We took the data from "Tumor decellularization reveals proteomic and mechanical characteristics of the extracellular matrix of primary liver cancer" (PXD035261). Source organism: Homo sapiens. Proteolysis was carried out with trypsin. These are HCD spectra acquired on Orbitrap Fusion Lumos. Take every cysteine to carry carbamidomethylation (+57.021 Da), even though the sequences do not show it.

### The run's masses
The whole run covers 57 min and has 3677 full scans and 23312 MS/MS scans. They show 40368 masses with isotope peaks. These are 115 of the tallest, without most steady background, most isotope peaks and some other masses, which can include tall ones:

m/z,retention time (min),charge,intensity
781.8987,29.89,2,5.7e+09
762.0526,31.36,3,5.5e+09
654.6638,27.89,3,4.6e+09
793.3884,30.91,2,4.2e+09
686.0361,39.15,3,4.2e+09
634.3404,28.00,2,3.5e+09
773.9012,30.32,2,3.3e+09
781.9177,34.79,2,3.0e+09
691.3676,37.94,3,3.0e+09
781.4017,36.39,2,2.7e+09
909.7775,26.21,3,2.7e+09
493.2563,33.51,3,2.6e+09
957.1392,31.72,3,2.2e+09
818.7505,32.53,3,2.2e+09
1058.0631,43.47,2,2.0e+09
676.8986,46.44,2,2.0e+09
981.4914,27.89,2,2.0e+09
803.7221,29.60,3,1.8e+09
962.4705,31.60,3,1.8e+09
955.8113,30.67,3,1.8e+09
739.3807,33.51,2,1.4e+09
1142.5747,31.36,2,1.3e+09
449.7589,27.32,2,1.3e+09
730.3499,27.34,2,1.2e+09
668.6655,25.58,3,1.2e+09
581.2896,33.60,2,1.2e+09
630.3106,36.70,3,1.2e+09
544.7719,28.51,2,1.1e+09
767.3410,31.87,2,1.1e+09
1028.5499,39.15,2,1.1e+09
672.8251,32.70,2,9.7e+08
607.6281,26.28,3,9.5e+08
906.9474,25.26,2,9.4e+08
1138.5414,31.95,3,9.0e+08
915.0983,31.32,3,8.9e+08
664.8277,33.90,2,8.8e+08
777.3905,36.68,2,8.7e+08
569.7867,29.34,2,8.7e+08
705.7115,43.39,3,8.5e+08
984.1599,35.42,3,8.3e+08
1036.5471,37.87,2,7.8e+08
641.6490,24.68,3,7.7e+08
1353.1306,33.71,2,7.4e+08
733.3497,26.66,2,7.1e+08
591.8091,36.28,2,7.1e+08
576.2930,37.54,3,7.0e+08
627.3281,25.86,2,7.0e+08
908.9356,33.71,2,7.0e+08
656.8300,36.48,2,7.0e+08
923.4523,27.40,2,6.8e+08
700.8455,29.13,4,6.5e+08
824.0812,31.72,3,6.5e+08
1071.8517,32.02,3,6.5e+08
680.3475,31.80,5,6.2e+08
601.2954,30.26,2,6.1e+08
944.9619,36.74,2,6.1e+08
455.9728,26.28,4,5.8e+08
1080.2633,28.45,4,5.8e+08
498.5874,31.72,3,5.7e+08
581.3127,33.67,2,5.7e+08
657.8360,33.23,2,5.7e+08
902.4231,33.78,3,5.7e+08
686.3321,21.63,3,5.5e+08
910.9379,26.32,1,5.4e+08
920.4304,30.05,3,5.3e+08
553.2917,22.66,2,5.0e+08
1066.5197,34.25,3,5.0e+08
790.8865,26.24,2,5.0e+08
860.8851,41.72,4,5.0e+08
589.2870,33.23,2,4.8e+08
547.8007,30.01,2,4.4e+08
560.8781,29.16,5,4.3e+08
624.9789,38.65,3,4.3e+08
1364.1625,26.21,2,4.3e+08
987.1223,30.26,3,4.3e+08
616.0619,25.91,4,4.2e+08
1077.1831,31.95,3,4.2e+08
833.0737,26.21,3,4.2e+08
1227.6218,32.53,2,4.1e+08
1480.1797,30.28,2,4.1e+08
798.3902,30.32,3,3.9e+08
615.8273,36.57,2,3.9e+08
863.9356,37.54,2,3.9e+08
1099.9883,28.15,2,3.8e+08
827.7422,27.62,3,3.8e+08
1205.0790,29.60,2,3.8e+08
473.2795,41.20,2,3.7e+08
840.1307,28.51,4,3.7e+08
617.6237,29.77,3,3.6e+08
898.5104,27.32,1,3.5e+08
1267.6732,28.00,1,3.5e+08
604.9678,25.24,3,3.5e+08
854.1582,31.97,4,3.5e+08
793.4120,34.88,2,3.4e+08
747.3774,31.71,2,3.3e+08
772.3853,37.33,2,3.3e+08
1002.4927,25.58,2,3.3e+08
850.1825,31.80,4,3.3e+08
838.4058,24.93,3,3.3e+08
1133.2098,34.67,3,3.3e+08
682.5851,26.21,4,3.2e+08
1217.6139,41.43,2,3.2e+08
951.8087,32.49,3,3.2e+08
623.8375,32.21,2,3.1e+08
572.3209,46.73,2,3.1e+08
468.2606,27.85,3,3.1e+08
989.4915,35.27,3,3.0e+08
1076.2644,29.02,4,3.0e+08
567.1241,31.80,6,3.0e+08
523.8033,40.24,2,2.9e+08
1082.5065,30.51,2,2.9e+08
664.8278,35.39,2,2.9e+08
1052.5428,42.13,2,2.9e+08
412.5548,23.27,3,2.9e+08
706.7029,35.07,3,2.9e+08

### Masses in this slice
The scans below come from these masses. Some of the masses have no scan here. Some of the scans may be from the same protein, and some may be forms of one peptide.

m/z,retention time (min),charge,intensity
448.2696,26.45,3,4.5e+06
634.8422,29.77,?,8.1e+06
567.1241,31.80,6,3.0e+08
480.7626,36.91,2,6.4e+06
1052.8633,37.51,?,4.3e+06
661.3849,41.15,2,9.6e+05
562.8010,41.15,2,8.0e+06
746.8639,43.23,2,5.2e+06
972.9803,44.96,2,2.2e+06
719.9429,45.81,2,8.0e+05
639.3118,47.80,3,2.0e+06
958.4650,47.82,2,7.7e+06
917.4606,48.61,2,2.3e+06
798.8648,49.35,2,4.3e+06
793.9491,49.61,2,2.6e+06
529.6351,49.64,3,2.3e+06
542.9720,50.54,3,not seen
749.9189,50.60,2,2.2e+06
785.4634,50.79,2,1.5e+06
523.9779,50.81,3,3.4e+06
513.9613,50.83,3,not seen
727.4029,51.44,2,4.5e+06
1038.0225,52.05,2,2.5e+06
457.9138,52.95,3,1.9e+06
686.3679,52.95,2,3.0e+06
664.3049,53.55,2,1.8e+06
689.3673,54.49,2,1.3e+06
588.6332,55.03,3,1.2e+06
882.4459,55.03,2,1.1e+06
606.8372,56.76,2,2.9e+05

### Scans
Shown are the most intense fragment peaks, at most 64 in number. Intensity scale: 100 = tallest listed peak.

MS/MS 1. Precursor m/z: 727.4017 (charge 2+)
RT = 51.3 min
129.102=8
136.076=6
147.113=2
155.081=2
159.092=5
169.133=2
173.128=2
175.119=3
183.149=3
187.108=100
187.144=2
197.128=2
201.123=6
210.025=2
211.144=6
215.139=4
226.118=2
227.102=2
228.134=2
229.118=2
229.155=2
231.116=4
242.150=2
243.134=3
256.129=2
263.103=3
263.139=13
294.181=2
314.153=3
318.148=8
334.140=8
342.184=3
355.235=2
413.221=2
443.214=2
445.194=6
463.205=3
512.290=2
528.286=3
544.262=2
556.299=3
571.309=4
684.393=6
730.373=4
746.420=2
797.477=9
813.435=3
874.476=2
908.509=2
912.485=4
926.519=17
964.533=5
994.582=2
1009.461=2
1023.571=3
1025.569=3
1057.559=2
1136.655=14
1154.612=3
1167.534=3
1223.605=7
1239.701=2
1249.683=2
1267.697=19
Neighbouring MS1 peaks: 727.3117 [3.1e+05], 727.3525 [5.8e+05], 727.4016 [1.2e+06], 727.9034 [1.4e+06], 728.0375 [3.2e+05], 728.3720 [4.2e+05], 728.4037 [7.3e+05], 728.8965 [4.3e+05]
Ranked matches:
1. LKEAELLEPLMPA [99%]
Fragment annotation:
183.15 int. PL-CO
187.11 y2
211.14 int. PL
215.14 int. EL-CO
227.10 int. EP
243.13 int. EL
318.15 y3
342.18 int. PLM
413.22 y4-H2O
443.21 int. EAEL
512.29 b9^2
528.29 y5
571.31 b5
684.39 b6
797.48 b7
908.51 b8-H2O
926.52 b8
1023.57 b9
1136.66 b10
1239.70 a11
1249.68 b11-H2O
1267.70 b11

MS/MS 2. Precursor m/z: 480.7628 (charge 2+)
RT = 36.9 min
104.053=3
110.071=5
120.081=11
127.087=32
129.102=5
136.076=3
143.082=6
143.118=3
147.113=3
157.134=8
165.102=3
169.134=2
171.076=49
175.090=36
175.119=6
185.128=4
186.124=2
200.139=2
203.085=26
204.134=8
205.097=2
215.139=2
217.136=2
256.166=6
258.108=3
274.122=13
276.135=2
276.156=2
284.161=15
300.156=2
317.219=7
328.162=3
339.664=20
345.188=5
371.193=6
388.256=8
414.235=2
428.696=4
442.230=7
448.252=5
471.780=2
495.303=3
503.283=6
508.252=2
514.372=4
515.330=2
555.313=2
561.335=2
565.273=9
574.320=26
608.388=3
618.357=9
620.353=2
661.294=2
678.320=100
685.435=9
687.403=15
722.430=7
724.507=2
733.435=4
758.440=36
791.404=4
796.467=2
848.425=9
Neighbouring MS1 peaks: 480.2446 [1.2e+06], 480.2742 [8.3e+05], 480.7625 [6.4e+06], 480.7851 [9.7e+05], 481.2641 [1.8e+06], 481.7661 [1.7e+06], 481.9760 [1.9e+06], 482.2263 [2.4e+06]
Ranked matches:
1. AMAIADALGK [99%]
Fragment annotation:
104.05 Imm-M
129.10 y1-H2O
147.11 y1
175.09 a2
186.12 y2-H2O
203.09 b2
204.13 y2
256.17 int. AIA
258.11 int. ADA
274.12 b3
300.16 int. IAD
317.22 y3
371.19 int. AIAD
388.26 y4
503.28 y5
574.32 y6
687.40 y7
758.44 y8

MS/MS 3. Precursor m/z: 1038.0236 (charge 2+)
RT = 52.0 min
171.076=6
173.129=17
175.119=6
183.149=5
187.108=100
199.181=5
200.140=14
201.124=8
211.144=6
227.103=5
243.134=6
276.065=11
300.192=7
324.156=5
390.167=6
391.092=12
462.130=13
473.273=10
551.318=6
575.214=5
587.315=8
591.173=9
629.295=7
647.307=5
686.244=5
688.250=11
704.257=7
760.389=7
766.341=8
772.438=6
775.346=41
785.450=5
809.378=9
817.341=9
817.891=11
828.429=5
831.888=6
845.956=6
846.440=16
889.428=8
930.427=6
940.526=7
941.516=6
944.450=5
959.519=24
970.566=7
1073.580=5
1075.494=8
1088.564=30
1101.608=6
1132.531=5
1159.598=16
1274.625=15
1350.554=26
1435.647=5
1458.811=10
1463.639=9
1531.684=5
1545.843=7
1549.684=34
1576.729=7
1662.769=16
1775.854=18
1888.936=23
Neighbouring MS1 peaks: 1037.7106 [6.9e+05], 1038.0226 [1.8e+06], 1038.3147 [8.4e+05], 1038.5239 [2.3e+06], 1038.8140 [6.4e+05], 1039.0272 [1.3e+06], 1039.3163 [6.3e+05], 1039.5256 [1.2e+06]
Ranked matches:
1. AKPYEGSILEADCDILIPA [99%]
Fragment annotation:
173.13 int. SI-CO
183.15 int. IP-CO
187.11 y2
200.14 b2
201.12 int. SI
211.14 int. IP
243.13 int. LE
276.07 int. DC
300.19 y3
390.17 int. PYE
391.09 int. DCD
462.13 int. ADCD
629.30 b6-NH3
647.31 int. PYEGSI
766.34 b14-H2O^2
775.35 b14^2
828.43 b8-H2O
831.89 b15^2
846.44 b8
941.52 b9-H2O
959.52 b9
1088.56 b10
1159.60 b11
1274.63 b12
1531.68 b14-H2O
1549.68 b14
1662.77 b15
1775.85 b16
1888.94 b17

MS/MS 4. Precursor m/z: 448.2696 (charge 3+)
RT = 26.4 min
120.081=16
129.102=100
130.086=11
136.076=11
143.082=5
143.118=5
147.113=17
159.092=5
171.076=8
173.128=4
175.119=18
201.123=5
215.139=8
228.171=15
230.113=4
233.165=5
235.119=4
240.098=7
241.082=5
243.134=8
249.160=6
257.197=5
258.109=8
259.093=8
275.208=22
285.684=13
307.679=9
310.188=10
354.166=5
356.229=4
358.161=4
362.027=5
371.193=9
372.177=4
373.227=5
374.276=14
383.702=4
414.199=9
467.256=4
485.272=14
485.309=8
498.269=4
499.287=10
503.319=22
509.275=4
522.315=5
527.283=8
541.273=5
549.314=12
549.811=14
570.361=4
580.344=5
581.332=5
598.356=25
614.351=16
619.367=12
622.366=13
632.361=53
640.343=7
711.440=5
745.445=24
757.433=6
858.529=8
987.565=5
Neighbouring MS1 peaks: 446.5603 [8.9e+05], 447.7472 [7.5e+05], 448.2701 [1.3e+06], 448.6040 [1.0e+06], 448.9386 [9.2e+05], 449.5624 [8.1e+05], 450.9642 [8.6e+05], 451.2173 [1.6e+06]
Ranked matches:
1. VKQELLEEVKK [99%]
Fragment annotation:
129.10 y1-H2O
130.09 y1-NH3
147.11 y1
215.14 int. EL-CO
228.17 b2
230.11 int. QE-CO
240.10 int. QE-H2O
241.08 int. EE-H2O
243.13 int. EL
257.20 y2-H2O
258.11 int. QE
259.09 int. EE
275.21 y2
307.68 y5-H2O^2
354.17 int. LEE-H2O
356.23 b3
358.16 int. EEV
371.19 int. QEL
372.18 int. LEE
373.23 y6^2
374.28 y3
485.27 b4
485.31 y4-H2O
499.29 int. KQEL
503.32 y4
549.31 y9-H2O^2
549.81 y9-NH3^2
570.36 a5
580.34 b5-H2O
581.33 b5-NH3
598.36 b5
614.35 y5-H2O
622.37 y10^2
632.36 y5
711.44 b6
745.45 y6
858.53 y7
987.57 y8

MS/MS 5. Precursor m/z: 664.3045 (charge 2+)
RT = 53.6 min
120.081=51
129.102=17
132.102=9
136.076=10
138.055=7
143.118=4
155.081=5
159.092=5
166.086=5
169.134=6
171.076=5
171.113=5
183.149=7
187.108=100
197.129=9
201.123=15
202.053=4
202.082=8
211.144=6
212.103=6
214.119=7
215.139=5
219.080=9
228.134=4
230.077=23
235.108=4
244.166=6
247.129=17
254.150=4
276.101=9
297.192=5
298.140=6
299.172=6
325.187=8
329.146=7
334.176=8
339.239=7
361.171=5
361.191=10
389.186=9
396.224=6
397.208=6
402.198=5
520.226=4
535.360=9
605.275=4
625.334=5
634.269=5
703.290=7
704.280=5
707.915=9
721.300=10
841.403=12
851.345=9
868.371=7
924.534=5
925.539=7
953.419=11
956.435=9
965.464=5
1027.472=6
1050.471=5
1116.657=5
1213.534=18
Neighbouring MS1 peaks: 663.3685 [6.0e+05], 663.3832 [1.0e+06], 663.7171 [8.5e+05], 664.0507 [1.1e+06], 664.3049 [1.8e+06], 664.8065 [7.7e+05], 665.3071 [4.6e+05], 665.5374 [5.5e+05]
Ranked matches:
1. AM(ox)GIMNSFVNDI [99%]
Fragment annotation:
120.08 Imm-F
132.10 y1
155.08 b2-CH4SO
212.10 b3-CH4SO
219.08 b2
247.13 y2
276.10 b3
325.19 b4-CH4SO
329.15 int. VND
334.18 int. SFV
361.17 y3
361.19 a4
389.19 b4
520.23 b5
634.27 b6
703.29 b7-H2O
704.28 b7-NH3
721.30 b7
851.35 b8-NH3
868.37 b8

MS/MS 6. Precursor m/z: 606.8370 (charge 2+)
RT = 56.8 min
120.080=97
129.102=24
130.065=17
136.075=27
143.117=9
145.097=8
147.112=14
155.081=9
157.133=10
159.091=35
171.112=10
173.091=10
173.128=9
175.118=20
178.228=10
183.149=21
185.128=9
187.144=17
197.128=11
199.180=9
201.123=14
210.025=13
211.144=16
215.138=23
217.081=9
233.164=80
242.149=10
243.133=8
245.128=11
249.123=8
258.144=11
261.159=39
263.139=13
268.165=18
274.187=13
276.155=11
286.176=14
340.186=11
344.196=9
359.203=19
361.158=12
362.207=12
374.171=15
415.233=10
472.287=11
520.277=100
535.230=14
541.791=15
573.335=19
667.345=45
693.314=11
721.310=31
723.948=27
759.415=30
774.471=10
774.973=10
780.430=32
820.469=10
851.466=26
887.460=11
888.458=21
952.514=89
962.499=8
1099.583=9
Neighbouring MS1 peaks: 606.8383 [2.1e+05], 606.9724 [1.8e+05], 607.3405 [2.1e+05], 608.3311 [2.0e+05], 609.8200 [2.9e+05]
Ranked matches:
1. LFTALFPFEK [99%]
Fragment annotation:
120.08 Imm-F
129.10 y1-H2O
145.10 int. TA-CO
147.11 y1
155.08 int. TA-H2O
157.13 int. AL-CO
173.09 int. TA
185.13 int. AL
233.16 a2
245.13 int. FP
249.12 int. FT
258.14 y2-H2O
261.16 b2
268.17 int. TAL-H2O
276.16 y2
286.18 int. TAL
344.20 b3-H2O
362.21 b3
374.17 int. PFE
415.23 b4-H2O
520.28 y4
667.35 y5
780.43 y6
851.47 y7
952.51 y8
1099.58 y9

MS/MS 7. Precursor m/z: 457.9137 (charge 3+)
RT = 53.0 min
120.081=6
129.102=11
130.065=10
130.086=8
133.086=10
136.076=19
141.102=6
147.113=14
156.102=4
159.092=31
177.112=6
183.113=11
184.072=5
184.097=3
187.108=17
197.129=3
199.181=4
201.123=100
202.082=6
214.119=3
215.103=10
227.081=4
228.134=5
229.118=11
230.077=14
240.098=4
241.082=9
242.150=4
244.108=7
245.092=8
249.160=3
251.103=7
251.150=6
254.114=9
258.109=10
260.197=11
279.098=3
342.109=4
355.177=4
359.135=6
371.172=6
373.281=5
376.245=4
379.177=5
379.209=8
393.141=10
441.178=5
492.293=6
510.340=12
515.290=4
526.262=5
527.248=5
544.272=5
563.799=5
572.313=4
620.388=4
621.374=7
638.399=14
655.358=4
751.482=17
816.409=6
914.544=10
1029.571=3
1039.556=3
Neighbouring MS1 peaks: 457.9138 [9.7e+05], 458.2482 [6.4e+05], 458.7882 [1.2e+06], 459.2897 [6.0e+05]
Ranked matches:
1. DLNDYLQHILK [99%]
Fragment annotation:
129.10 y1-H2O
130.09 y1-NH3
136.08 Imm-Y
147.11 y1
201.12 a2
202.08 int. ND-CO
228.13 int. LN
229.12 b2
230.08 int. ND
242.15 int. LQ
251.10 int. DY-CO
251.15 int. HI
260.20 y2
279.10 int. DY
373.28 y3
376.25 y6^2
379.21 int. LQH
393.14 int. NDY
492.29 int. LQHI
510.34 y4
515.29 y8^2
563.80 y9-NH3^2
572.31 y9^2
621.37 y5-NH3
638.40 y5
751.48 y6
914.54 y7
1029.57 y8

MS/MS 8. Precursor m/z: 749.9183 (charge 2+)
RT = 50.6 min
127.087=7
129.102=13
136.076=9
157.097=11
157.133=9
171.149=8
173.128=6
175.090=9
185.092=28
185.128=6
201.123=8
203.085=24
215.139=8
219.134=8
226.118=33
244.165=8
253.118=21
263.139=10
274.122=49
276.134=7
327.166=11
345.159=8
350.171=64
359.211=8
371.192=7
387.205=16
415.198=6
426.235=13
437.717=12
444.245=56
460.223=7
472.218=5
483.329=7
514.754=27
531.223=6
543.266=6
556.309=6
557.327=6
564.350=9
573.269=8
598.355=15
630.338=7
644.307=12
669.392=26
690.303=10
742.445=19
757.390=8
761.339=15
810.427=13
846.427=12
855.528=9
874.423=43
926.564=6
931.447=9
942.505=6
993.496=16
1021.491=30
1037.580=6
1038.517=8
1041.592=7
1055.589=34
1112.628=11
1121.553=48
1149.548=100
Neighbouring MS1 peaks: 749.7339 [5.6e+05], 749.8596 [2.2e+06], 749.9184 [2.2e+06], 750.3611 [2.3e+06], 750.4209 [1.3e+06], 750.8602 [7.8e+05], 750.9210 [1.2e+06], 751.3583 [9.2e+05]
Against scan 2, the neutral mass is about 538.31 Da heavier. Shared peaks include scan 2's b2 and b3. Moved by the same mass: scan 2's y2 to 742.45 (y7 here), y3 to 855.53 (y8 here), y4 to 926.56 (y9 here), y5 to 1041.59 (y10 here), y6 to 1112.63 (y11 here).
Ranked matches:
1. AMAIADALGKIPQTV [99%]
Fragment annotation:
175.09 a2
201.12 y2-H2O
203.09 b2
219.13 y2
274.12 b3
327.17 int. PQT
359.21 a4
371.19 int. AIAD
387.21 b4
426.24 y4-H2O
444.25 y4
557.33 y5
573.27 b6
644.31 b7
742.45 y7
757.39 b8
855.53 y8
926.56 y9
942.51 b10
1037.58 b11-H2O
1041.59 y10
1055.59 b11
1112.63 y11

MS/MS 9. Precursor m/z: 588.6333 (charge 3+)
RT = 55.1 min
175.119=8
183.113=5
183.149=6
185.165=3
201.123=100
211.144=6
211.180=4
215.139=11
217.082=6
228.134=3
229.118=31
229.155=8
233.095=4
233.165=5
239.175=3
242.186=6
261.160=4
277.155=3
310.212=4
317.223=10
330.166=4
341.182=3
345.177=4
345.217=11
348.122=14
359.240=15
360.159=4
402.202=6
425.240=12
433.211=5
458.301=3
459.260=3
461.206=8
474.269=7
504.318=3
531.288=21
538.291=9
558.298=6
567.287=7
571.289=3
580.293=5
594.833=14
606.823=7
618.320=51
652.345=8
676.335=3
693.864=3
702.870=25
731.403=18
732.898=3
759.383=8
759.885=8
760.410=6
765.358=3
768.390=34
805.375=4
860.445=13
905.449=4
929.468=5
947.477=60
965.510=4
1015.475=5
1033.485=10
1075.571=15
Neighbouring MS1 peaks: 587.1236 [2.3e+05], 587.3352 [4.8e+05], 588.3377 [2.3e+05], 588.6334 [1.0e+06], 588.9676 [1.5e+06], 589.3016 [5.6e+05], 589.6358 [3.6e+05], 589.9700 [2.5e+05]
Ranked matches:
1. DLMTDLKSEISGDLAR [99%]
Fragment annotation:
175.12 y1
201.12 a2
217.08 int. TD
229.12 b2
233.10 int. MT
242.19 int. LK
330.17 int. TDL
345.18 int. KSE
348.12 int. MTD
359.24 y3
360.16 b3
433.21 a4
461.21 b4
474.27 y4
531.29 y5
538.29 y10^2
594.83 y11^2
618.32 y6
652.35 y12^2
693.86 y13-H2O^2
702.87 y13^2
731.40 y7
759.38 y14-H2O^2
759.89 y14-H2O^2 13C
768.39 y14^2
860.45 y8
929.47 y9-H2O
947.48 y9
1015.48 b9-H2O
1033.49 b9
1075.57 y10

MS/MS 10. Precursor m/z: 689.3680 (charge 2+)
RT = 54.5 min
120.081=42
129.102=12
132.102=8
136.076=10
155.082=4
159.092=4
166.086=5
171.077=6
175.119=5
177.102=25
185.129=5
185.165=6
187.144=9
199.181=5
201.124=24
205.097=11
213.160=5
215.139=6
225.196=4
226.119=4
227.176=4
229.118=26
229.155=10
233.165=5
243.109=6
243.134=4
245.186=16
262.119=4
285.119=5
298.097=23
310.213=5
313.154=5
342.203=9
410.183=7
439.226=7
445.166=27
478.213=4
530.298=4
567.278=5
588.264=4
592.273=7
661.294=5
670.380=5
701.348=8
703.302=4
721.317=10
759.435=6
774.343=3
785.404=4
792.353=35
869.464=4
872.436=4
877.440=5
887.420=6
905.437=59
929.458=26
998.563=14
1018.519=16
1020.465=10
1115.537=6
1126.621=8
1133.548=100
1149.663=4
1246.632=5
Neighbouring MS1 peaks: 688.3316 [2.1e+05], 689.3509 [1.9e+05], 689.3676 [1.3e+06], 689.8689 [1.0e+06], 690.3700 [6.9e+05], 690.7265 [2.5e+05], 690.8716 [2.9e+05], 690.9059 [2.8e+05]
Ranked matches:
1. GFGSDKEAILDII [99%]
Fragment annotation:
120.08 Imm-F
132.10 y1
177.10 a2
185.13 int. AI
201.12 int. LD-CO
205.10 b2
227.18 y2-H2O
229.12 int. LD
245.19 y2
262.12 b3
342.20 y3-H2O
567.28 b11^2
592.27 b6
703.30 b7-H2O
721.32 b7
774.34 b8-H2O
792.35 b8
877.44 a9
887.42 b9-H2O
905.44 b9
1018.52 b10
1115.54 b11-H2O
1133.55 b11
1246.63 b12

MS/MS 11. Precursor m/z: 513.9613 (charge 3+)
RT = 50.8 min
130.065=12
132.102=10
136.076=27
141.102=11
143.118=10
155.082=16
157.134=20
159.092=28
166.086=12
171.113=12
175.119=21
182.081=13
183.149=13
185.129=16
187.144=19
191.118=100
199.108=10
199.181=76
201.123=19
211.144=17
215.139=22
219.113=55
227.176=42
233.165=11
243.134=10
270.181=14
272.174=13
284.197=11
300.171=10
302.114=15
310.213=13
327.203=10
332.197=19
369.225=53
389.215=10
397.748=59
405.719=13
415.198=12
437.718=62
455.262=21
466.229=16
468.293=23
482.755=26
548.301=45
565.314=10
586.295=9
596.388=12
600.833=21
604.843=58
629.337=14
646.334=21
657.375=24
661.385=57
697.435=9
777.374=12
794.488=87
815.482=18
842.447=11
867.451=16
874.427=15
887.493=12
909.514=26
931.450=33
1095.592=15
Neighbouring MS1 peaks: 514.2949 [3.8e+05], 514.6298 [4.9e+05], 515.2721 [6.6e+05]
Ranked matches:
1. AFLLWDPTKVPPR [99%]
Fragment annotation:
159.09 Imm-W
171.11 int. PT-CO
175.12 y1
191.12 a2
199.11 int. PT
199.18 int. LL-CO
219.11 b2
227.18 int. LL
272.17 y2
300.17 int. LW
302.11 int. WD
327.20 int. PTK
332.20 b3
369.23 y3
397.75 y7^2
415.20 int. LWD
455.26 y8^2
468.29 y4
548.30 y9^2
596.39 y5
604.84 y10^2
661.39 y11^2
697.44 y6
794.49 y7
909.51 y8
1095.59 y9

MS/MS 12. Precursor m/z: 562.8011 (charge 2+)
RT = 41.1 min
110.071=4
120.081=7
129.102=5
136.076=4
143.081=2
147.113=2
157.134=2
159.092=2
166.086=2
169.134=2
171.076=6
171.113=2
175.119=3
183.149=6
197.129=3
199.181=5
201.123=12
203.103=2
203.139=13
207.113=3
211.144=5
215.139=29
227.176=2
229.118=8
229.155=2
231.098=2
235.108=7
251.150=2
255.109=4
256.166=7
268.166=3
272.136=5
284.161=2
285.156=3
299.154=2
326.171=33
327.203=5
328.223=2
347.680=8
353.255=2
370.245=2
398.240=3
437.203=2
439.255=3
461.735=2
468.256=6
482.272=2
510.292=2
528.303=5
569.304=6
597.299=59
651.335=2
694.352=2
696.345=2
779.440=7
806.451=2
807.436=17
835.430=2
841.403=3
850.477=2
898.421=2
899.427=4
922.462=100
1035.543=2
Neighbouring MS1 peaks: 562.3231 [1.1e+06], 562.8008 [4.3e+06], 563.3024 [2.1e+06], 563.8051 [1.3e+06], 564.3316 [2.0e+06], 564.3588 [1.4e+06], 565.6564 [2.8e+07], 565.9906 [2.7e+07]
Ranked matches:
1. DRPVEPLDLA [99%]
Fragment annotation:
169.13 int. PV-CO
183.15 int. PL-CO
197.13 int. PV
201.12 int. VE-CO
203.14 y2
211.14 int. PL
229.12 int. VE
255.11 b2-NH3
272.14 b2
299.15 b5^2
326.17 int. PVE
347.68 b6^2
439.26 int. VEPL
461.74 b8^2
468.26 b4
482.27 int. RPVE
510.29 y5-H2O
528.30 y5
569.30 a5
597.30 b5
651.34 int. PVEPLD
694.35 b6
779.44 a7
807.44 b7
922.46 b8
1035.54 b9

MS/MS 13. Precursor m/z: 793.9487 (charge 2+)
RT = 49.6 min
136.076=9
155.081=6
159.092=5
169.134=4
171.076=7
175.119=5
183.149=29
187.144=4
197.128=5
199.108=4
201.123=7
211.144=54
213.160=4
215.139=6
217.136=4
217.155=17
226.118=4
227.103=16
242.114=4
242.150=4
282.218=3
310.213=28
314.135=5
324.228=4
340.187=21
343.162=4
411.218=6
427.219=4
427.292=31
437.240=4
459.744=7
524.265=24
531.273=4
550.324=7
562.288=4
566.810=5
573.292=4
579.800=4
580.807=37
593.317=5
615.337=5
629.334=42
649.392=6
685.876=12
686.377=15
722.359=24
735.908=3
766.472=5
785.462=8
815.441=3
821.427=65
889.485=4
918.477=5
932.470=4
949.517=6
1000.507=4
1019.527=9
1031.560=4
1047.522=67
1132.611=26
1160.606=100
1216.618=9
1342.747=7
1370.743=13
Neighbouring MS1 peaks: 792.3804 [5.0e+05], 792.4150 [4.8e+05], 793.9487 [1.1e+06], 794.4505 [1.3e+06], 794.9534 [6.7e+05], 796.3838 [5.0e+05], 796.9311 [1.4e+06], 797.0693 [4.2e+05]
Ranked matches:
1. GHRIEEVPELPLVV [99%]
Fragment annotation:
169.13 int. VP-CO
183.15 int. LP-CO
197.13 int. VP
199.11 int. PE-CO
211.14 int. LP
213.16 int. LV
217.16 y2
227.10 int. PE
310.21 int. PLV
324.23 int. LPL
340.19 int. PEL
411.22 b7^2
427.29 y4
437.24 int. PELP
459.74 b8^2
524.27 b9^2
550.32 int. PELPL
580.81 b10^2
593.32 b5
629.33 b11^2
649.39 int. PELPLV
685.88 b12^2
686.38 b12^2 13C
722.36 b6
766.47 y7
821.43 b7
918.48 b8
1019.53 a9
1047.52 b9
1132.61 a10
1160.61 b10
1342.75 a12
1370.74 b12

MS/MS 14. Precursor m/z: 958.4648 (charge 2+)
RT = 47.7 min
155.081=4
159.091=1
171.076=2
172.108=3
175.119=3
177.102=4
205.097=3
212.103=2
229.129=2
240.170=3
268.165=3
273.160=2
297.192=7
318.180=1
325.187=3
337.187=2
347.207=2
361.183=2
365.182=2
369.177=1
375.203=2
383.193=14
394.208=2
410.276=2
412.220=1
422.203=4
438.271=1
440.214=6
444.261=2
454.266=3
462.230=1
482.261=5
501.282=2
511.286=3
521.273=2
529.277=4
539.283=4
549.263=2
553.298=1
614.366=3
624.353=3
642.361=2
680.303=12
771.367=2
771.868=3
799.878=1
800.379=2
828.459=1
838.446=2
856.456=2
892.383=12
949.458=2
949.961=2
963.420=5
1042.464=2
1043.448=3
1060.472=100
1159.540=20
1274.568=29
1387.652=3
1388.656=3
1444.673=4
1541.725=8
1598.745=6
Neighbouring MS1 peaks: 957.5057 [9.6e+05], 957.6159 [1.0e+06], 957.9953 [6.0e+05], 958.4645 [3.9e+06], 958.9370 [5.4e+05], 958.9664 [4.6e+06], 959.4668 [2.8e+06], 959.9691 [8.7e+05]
Ranked matches:
1. GFIGPGIDVPAPDMSTGER [99%]
Fragment annotation:
155.08 int. GP
175.12 y1
177.10 a2
205.10 b2
212.10 int. GPG
268.17 int. IGP
318.18 b3
325.19 int. IGPG
347.21 a4
361.18 y3
375.20 b4
383.19 int. PGID
462.23 y4
482.26 int. PGIDV
501.28 a6
529.28 b6
549.26 y5
614.37 a7
624.35 b7-H2O
642.36 b7
680.30 y6
771.37 y15^2
771.87 y15^2 13C
799.88 y16^2
800.38 y16^2 13C
828.46 a9
838.45 b9-H2O
856.46 b9
892.38 y8
949.46 precursor-H2O^2
949.96 precursor-H2O^2 13C
963.42 y9
1042.46 y10-H2O
1043.45 y10-NH3
1060.47 y10
1159.54 y11
1274.57 y12
1387.65 y13
1388.66 y13 13C
1444.67 y14
1541.73 y15
1598.75 y16

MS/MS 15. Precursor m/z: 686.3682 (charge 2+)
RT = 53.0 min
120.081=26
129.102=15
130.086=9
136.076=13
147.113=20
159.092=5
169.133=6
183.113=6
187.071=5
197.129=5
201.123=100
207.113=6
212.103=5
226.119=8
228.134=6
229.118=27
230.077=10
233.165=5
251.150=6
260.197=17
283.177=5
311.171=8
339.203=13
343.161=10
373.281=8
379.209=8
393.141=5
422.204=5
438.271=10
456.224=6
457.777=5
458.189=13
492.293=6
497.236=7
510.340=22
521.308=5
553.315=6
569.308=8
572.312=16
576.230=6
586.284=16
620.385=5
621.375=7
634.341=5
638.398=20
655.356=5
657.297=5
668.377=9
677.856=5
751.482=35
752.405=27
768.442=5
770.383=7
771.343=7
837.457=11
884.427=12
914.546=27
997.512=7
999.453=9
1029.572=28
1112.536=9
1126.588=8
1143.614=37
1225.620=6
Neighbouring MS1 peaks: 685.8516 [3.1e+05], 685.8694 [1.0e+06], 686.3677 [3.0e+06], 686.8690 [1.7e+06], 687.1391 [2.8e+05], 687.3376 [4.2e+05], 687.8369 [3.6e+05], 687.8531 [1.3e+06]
Same neutral mass as scan 7, at another charge and at about the same time. Shared peaks include scan 7's y2, y3, y4, y5, y6, y7, y8 and y9^2.
Ranked matches:
1. DLNDYLQHILK [99%]
Fragment annotation:
129.10 y1-H2O
130.09 y1-NH3
136.08 Imm-Y
147.11 y1
201.12 a2
228.13 int. LN
229.12 b2
230.08 int. ND
251.15 int. HI
260.20 y2
343.16 b3
373.28 y3
379.21 int. LQH
393.14 int. NDY
457.78 y7^2
458.19 b4
492.29 int. LQHI
510.34 y4
572.31 y9^2
621.38 y5-NH3
638.40 y5
677.86 precursor-NH3^2
751.48 y6
914.55 y7
999.45 b8
1029.57 y8
1112.54 b9
1126.59 y9-NH3
1143.61 y9
1225.62 b10

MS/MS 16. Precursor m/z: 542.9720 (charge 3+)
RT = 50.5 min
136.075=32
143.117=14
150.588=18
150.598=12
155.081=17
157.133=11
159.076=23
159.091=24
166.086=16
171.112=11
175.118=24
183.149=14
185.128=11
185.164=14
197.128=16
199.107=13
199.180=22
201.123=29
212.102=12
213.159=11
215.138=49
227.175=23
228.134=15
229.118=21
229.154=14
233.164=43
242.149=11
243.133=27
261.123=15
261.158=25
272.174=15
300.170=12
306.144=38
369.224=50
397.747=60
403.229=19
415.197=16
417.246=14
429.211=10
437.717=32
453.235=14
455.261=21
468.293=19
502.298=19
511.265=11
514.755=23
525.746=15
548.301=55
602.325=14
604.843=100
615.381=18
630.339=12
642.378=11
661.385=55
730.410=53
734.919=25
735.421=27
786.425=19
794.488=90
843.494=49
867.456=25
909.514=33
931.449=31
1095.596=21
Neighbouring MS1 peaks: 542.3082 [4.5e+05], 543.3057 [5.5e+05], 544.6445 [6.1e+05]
Relative to scan 11, this peptide measures about 87.03 Da heavier. The peaks in common include scan 11's y7, y7^2, y8, y8^2, y9, y9^2, y10^2 and y11^2. Shifted by that mass: that scan's b2 to 306.14 (b3 here).
Ranked matches:
1. SAFLLWDPTKVPPR [99%]
Fragment annotation:
159.08 b2
159.09 Imm-W
171.11 int. PT-CO
175.12 y1
197.13 int. VP
199.11 int. PT
199.18 int. LL-CO
227.18 int. LL
233.16 int. FL-CO
261.16 int. FL
272.17 y2
300.17 int. LW
306.14 b3
369.22 y3
397.75 y7^2
415.20 int. LWD
455.26 y8^2
468.29 y4
548.30 y9^2
604.84 y10^2
661.39 y11^2
734.92 y12^2
735.42 y12^2 13C
794.49 y7
909.51 y8
1095.60 y9

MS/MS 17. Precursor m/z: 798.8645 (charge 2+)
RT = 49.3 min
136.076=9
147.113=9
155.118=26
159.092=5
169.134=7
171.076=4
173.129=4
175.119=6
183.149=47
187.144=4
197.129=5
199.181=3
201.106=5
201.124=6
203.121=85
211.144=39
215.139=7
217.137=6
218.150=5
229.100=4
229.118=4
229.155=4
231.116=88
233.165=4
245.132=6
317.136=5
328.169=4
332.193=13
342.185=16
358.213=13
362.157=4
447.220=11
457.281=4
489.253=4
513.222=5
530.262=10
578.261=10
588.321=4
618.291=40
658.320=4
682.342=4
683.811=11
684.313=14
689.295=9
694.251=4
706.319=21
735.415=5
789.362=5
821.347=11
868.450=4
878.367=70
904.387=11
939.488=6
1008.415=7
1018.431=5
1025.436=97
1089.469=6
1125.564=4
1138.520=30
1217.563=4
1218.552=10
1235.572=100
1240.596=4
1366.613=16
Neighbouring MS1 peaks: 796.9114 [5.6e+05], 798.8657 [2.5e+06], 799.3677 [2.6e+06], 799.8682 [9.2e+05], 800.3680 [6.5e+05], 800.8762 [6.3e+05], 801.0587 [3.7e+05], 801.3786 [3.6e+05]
Ranked matches:
1. VMMPLFGDQMDNAK [99%]
Fragment annotation:
147.11 y1
183.15 int. PL-CO
201.11 int. MP-CO
201.12 y2-NH3
203.12 a2
211.14 int. PL
218.15 y2
229.10 int. MP
231.12 b2
332.19 y3
342.19 int. MPL
358.21 int. PLF
362.16 b3
447.22 y4
489.25 int. MPLF
513.22 y9^2
530.26 int. PLFGD
578.26 y5
618.29 y11^2
658.32 int. PLFGDQ
683.81 y12^2
684.31 y12^2 13C
689.30 y6-NH3
706.32 y6
821.35 y7
878.37 y8
1008.42 y9-NH3
1025.44 y9
1138.52 y10
1217.56 y11-H2O
1218.55 y11-NH3
1235.57 y11
1366.61 y12

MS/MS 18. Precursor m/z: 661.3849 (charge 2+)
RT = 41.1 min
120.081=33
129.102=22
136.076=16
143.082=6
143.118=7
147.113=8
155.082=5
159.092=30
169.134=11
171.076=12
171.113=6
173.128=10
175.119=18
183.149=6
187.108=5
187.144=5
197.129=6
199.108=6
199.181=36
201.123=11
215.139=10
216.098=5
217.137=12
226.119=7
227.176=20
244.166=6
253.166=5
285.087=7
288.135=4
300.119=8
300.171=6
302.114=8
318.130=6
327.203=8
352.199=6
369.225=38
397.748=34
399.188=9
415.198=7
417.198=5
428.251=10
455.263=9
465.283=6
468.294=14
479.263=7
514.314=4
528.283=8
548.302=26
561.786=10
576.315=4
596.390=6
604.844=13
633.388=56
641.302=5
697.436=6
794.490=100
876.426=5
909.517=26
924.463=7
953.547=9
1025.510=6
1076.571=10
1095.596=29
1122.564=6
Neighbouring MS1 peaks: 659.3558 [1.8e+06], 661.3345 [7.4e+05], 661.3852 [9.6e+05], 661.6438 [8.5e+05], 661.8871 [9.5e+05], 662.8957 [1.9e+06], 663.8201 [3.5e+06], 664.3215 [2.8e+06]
Compared with scan 11, the neutral mass is about 218.11 Da lighter. Shared peaks include scan 11's y6, y7, y7^2, y8, y8^2, y9, y9^2 and y10^2.
Ranked matches:
1. LLWDPTKVPPR [99%]
Fragment annotation:
159.09 Imm-W
169.13 int. VP-CO
171.11 int. PT-CO
175.12 y1
197.13 int. VP
199.11 int. PT
199.18 a2
227.18 b2
300.17 int. LW
302.11 int. WD
327.20 int. PTK
352.20 y3-NH3
369.23 y3
397.75 y7^2
415.20 int. LWD
455.26 y8^2
468.29 y4
528.28 b4
548.30 y9^2
596.39 y5
604.84 y10^2
697.44 y6
794.49 y7
909.52 y8
953.55 b8
1095.60 y9

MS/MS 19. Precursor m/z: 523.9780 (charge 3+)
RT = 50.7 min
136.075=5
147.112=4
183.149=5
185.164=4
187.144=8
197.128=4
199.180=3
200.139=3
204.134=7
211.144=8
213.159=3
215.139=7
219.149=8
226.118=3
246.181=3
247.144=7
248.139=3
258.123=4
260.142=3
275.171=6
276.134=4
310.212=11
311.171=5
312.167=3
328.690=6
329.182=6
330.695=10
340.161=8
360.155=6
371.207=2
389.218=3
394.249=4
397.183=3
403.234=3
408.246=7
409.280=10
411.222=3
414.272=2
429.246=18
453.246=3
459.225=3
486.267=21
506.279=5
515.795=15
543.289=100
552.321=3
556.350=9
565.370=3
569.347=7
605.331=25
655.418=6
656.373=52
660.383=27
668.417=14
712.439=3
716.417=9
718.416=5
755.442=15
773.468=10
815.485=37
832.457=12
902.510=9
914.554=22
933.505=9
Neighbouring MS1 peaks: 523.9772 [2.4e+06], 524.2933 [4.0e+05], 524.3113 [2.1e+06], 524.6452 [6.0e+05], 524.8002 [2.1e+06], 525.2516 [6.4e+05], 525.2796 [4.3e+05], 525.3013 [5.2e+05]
Ranked matches:
1. MKPLVVFVLGGPGAGK [99%]
Fragment annotation:
147.11 y1
183.15 int. PL-CO
185.16 int. LV-CO
204.13 y2
211.14 int. PL
213.16 int. LV
219.15 int. VF-CO
226.12 int. PGA
247.14 int. VF
260.14 b2
275.17 y3
310.21 int. PLV
328.69 y8^2
408.25 b7^2
409.28 int. PLVV
429.25 y5
486.27 y6
543.29 y7
552.32 b5-NH3
556.35 int. PLVVF
569.35 b5
655.42 int. PLVVFV
656.37 y8
668.42 b6
755.44 y9
815.49 b7
902.51 y10
914.55 b8

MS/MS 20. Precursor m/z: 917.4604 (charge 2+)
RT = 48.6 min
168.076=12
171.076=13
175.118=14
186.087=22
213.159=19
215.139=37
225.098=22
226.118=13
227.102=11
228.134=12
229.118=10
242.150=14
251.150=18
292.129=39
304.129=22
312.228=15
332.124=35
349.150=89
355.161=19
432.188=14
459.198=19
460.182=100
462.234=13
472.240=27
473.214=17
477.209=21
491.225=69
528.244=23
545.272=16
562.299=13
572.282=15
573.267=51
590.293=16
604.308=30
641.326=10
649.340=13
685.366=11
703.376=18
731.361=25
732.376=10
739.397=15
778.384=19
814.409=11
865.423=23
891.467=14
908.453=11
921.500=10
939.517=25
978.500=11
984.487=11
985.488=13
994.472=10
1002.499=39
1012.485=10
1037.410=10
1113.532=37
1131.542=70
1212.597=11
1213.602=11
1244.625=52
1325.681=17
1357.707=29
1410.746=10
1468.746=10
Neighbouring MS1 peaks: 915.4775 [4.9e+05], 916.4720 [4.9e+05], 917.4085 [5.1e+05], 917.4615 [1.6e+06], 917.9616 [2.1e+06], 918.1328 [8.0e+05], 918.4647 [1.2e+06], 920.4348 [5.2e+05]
Ranked matches:
1. QGYQLIEGNQVLHSFT [99%]
Fragment annotation:
168.08 b2-H2O
186.09 b2
213.16 int. VL
225.10 int. HS
228.13 int. QV
242.15 int. QL
251.15 int. LH
292.13 int. YQ
332.12 b3-NH3
349.15 b3
459.20 b4-H2O
460.18 b4-NH3
462.23 int. GYQL
473.21 y4-H2O
477.21 b4
491.23 y4
562.30 a5
572.28 b5-H2O
573.27 b5-NH3
590.29 b5
604.31 y5
685.37 b6-H2O
703.38 b6
814.41 b7-H2O
908.45 precursor-H2O^2
984.49 y9-H2O
985.49 y9-H2O 13C
1002.50 y9
1113.53 b10-H2O
1131.54 b10
1212.60 b11-H2O
1213.60 b11-H2O 13C
1244.63 y11
1325.68 b12-H2O
1357.71 y12
1468.75 y13-NH3

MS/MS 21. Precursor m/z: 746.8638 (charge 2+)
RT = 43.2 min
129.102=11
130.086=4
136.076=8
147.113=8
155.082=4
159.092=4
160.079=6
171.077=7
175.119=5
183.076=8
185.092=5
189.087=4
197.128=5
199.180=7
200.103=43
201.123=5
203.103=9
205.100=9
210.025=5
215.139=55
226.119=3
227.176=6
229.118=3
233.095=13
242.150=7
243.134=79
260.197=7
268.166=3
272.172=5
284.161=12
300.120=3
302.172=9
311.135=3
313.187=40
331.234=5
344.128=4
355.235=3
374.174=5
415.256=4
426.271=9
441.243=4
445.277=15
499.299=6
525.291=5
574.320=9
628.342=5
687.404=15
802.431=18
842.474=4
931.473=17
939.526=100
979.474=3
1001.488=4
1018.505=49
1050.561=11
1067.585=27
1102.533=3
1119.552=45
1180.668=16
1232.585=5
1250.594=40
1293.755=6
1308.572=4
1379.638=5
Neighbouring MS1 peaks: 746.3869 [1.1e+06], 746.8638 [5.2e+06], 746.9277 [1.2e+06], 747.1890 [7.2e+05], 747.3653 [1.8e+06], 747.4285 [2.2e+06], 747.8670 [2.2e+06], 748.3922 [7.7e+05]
Ranked matches:
1. LEMTSEDLENALK [99%]
Fragment annotation:
129.10 y1-H2O
130.09 y1-NH3
147.11 y1
171.08 int. TS-H2O
189.09 int. TS
201.12 int. DL-CO
205.10 int. MT-CO
215.14 a2
229.12 int. DL
233.10 int. MT
243.13 b2
260.20 y2
331.23 y3
374.17 b3
445.28 y4
574.32 y5
687.40 y6
802.43 y7
931.47 y8
1001.49 y9-NH3
1018.51 y9
1102.53 y10-NH3
1119.55 y10
1232.59 y11-H2O
1250.59 y11
1379.64 y12

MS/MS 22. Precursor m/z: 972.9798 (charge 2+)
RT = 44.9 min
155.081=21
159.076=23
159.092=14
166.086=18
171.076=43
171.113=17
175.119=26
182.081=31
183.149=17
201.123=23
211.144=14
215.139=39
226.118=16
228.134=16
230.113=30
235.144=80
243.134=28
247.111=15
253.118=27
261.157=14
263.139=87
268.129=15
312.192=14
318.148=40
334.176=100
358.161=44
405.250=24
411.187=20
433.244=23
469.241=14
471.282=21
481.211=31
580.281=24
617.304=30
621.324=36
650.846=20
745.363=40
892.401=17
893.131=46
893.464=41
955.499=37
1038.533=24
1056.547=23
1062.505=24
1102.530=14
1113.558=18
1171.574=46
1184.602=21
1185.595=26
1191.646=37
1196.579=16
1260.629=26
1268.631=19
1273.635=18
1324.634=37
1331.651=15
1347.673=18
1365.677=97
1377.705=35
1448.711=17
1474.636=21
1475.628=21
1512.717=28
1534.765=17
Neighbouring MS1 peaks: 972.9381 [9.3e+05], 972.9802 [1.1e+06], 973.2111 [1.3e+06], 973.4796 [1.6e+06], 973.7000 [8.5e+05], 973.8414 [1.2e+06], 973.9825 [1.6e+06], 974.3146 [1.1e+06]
Ranked matches:
1. YVAVM(ox)PPHIGDQPLTGAY [99%]
Fragment annotation:
182.08 y1
230.11 int. TGA
235.14 a2
253.12 y2
263.14 b2
312.19 int. PLT
318.15 int. AVM(ox)
334.18 b3
405.25 a4
411.19 y4
433.24 b4
580.28 b5
617.30 int. PPHIGD
621.32 y6
1171.57 y11
1196.58 b11
1260.63 b12-CH4SO
1268.63 y12
1324.63 b12
1347.67 y13-H2O
1365.68 y13
1448.71 y14-CH4SO
1512.72 y14
1534.77 b14

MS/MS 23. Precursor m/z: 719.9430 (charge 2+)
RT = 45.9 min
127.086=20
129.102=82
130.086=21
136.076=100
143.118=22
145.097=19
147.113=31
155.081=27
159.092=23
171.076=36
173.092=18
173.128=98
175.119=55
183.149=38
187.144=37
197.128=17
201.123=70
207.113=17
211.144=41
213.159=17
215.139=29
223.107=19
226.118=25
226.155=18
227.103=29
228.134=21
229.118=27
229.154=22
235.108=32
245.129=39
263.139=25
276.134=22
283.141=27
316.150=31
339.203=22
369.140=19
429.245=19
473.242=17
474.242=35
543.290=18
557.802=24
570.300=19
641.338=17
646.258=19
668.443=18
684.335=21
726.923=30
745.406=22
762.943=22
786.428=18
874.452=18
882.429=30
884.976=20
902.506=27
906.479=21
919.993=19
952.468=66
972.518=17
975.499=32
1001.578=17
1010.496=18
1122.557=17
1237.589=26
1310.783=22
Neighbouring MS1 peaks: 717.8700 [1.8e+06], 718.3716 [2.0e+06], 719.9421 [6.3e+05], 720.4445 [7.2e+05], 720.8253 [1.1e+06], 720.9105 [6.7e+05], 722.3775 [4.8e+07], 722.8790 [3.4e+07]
Against scan 19, the neutral mass is about 131.04 Da lighter. Recurring here: scan 19's y1, y5, y7 and y10.
Ranked matches:
1. KPLVVFVLGGPGAGK [90%]
Fragment annotation:
129.10 y1-H2O
130.09 y1-NH3
147.11 y1
226.16 b2
429.25 y5
543.29 y7
902.51 y10
1001.58 y11
1310.78 y14

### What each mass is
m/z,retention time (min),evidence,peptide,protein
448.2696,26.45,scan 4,VKQELLEEVKK,VASP
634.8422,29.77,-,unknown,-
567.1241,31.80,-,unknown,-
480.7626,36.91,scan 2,AMAIADALGK,UGT1A6 (or a close relative)
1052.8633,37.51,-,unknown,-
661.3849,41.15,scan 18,LLWDPTKVPPR,BLVRB
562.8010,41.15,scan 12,DRPVEPLDLA,UGT1A6 (or a close relative)
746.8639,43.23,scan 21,LEMTSEDLENALK,UGT1A6 (or a close relative)
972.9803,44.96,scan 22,YVAVM(ox)PPHIGDQPLTGAY,BLVRB
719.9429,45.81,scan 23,KPLVVFVLGGPGAGK,CMPK1
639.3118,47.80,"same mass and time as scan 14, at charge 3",GFIGPGIDVPAPDMSTGER,GLUD1
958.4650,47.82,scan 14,GFIGPGIDVPAPDMSTGER,GLUD1
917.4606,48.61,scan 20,QGYQLIEGNQVLHSFT,C1R
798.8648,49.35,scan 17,VMMPLFGDQMDNAK,UGT1A6 (or a close relative)
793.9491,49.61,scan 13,GHRIEEVPELPLVV,RPL4
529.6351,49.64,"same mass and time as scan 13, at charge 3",GHRIEEVPELPLVV,RPL4
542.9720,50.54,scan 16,SAFLLWDPTKVPPR,BLVRB
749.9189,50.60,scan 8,AMAIADALGKIPQTV,UGT1A6 (or a close relative)
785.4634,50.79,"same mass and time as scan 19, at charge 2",MKPLVVFVLGGPGAGK,CMPK1
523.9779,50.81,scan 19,MKPLVVFVLGGPGAGK,CMPK1
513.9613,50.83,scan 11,AFLLWDPTKVPPR,BLVRB
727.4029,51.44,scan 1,LKEAELLEPLMPA,COPB1
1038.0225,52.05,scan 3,AKPYEGSILEADCDILIPA,GLUD1
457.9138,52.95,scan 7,DLNDYLQHILK,COPB1
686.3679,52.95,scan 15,DLNDYLQHILK,COPB1
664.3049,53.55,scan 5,AM(ox)GIMNSFVNDI,H2BC26 (or a close relative)
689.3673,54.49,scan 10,GFGSDKEAILDII,ANXA6
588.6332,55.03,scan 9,DLMTDLKSEISGDLAR,ANXA6
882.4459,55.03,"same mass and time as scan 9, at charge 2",DLMTDLKSEISGDLAR,ANXA6
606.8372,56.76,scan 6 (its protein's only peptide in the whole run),LFTALFPFEK,ITGAM (rests on one peptide)

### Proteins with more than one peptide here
- Scans 1, 7 and 15: 2 peptides of Coatomer subunit beta (COPB1, P53618). These scans cover residues 127-139 and 861-871 of its 953 residues.
- Scans 2, 8, 12, 17 and 21: 5 peptides of UDP-glucuronosyltransferase 1A6 (UGT1A6, P19224). These scans cover residues 318-332, 388-401, 415-427 and 448-457 of its 532 residues. Each could also come from a close relative.
- Scans 3 and 14: 2 peptides of Glutamate dehydrogenase 1, mitochondrial (GLUD1, P00367). These scans cover residues 213-231 and 364-382 of its 558 residues.
- Scans 9 and 10: 2 peptides of Annexin A6 (ANXA6, P08133). These scans cover residues 35-47 and 412-427 of its 673 residues.
- Scans 11, 16, 18 and 22: 4 peptides of Flavin reductase (NADPH) (BLVRB, P30043). These scans cover residues 111-124 and 146-163 of its 206 residues.
- Scans 19 and 23: 2 peptides of UMP-CMP kinase (CMPK1, P30085). These scans cover residues 1-16 of its 196 residues.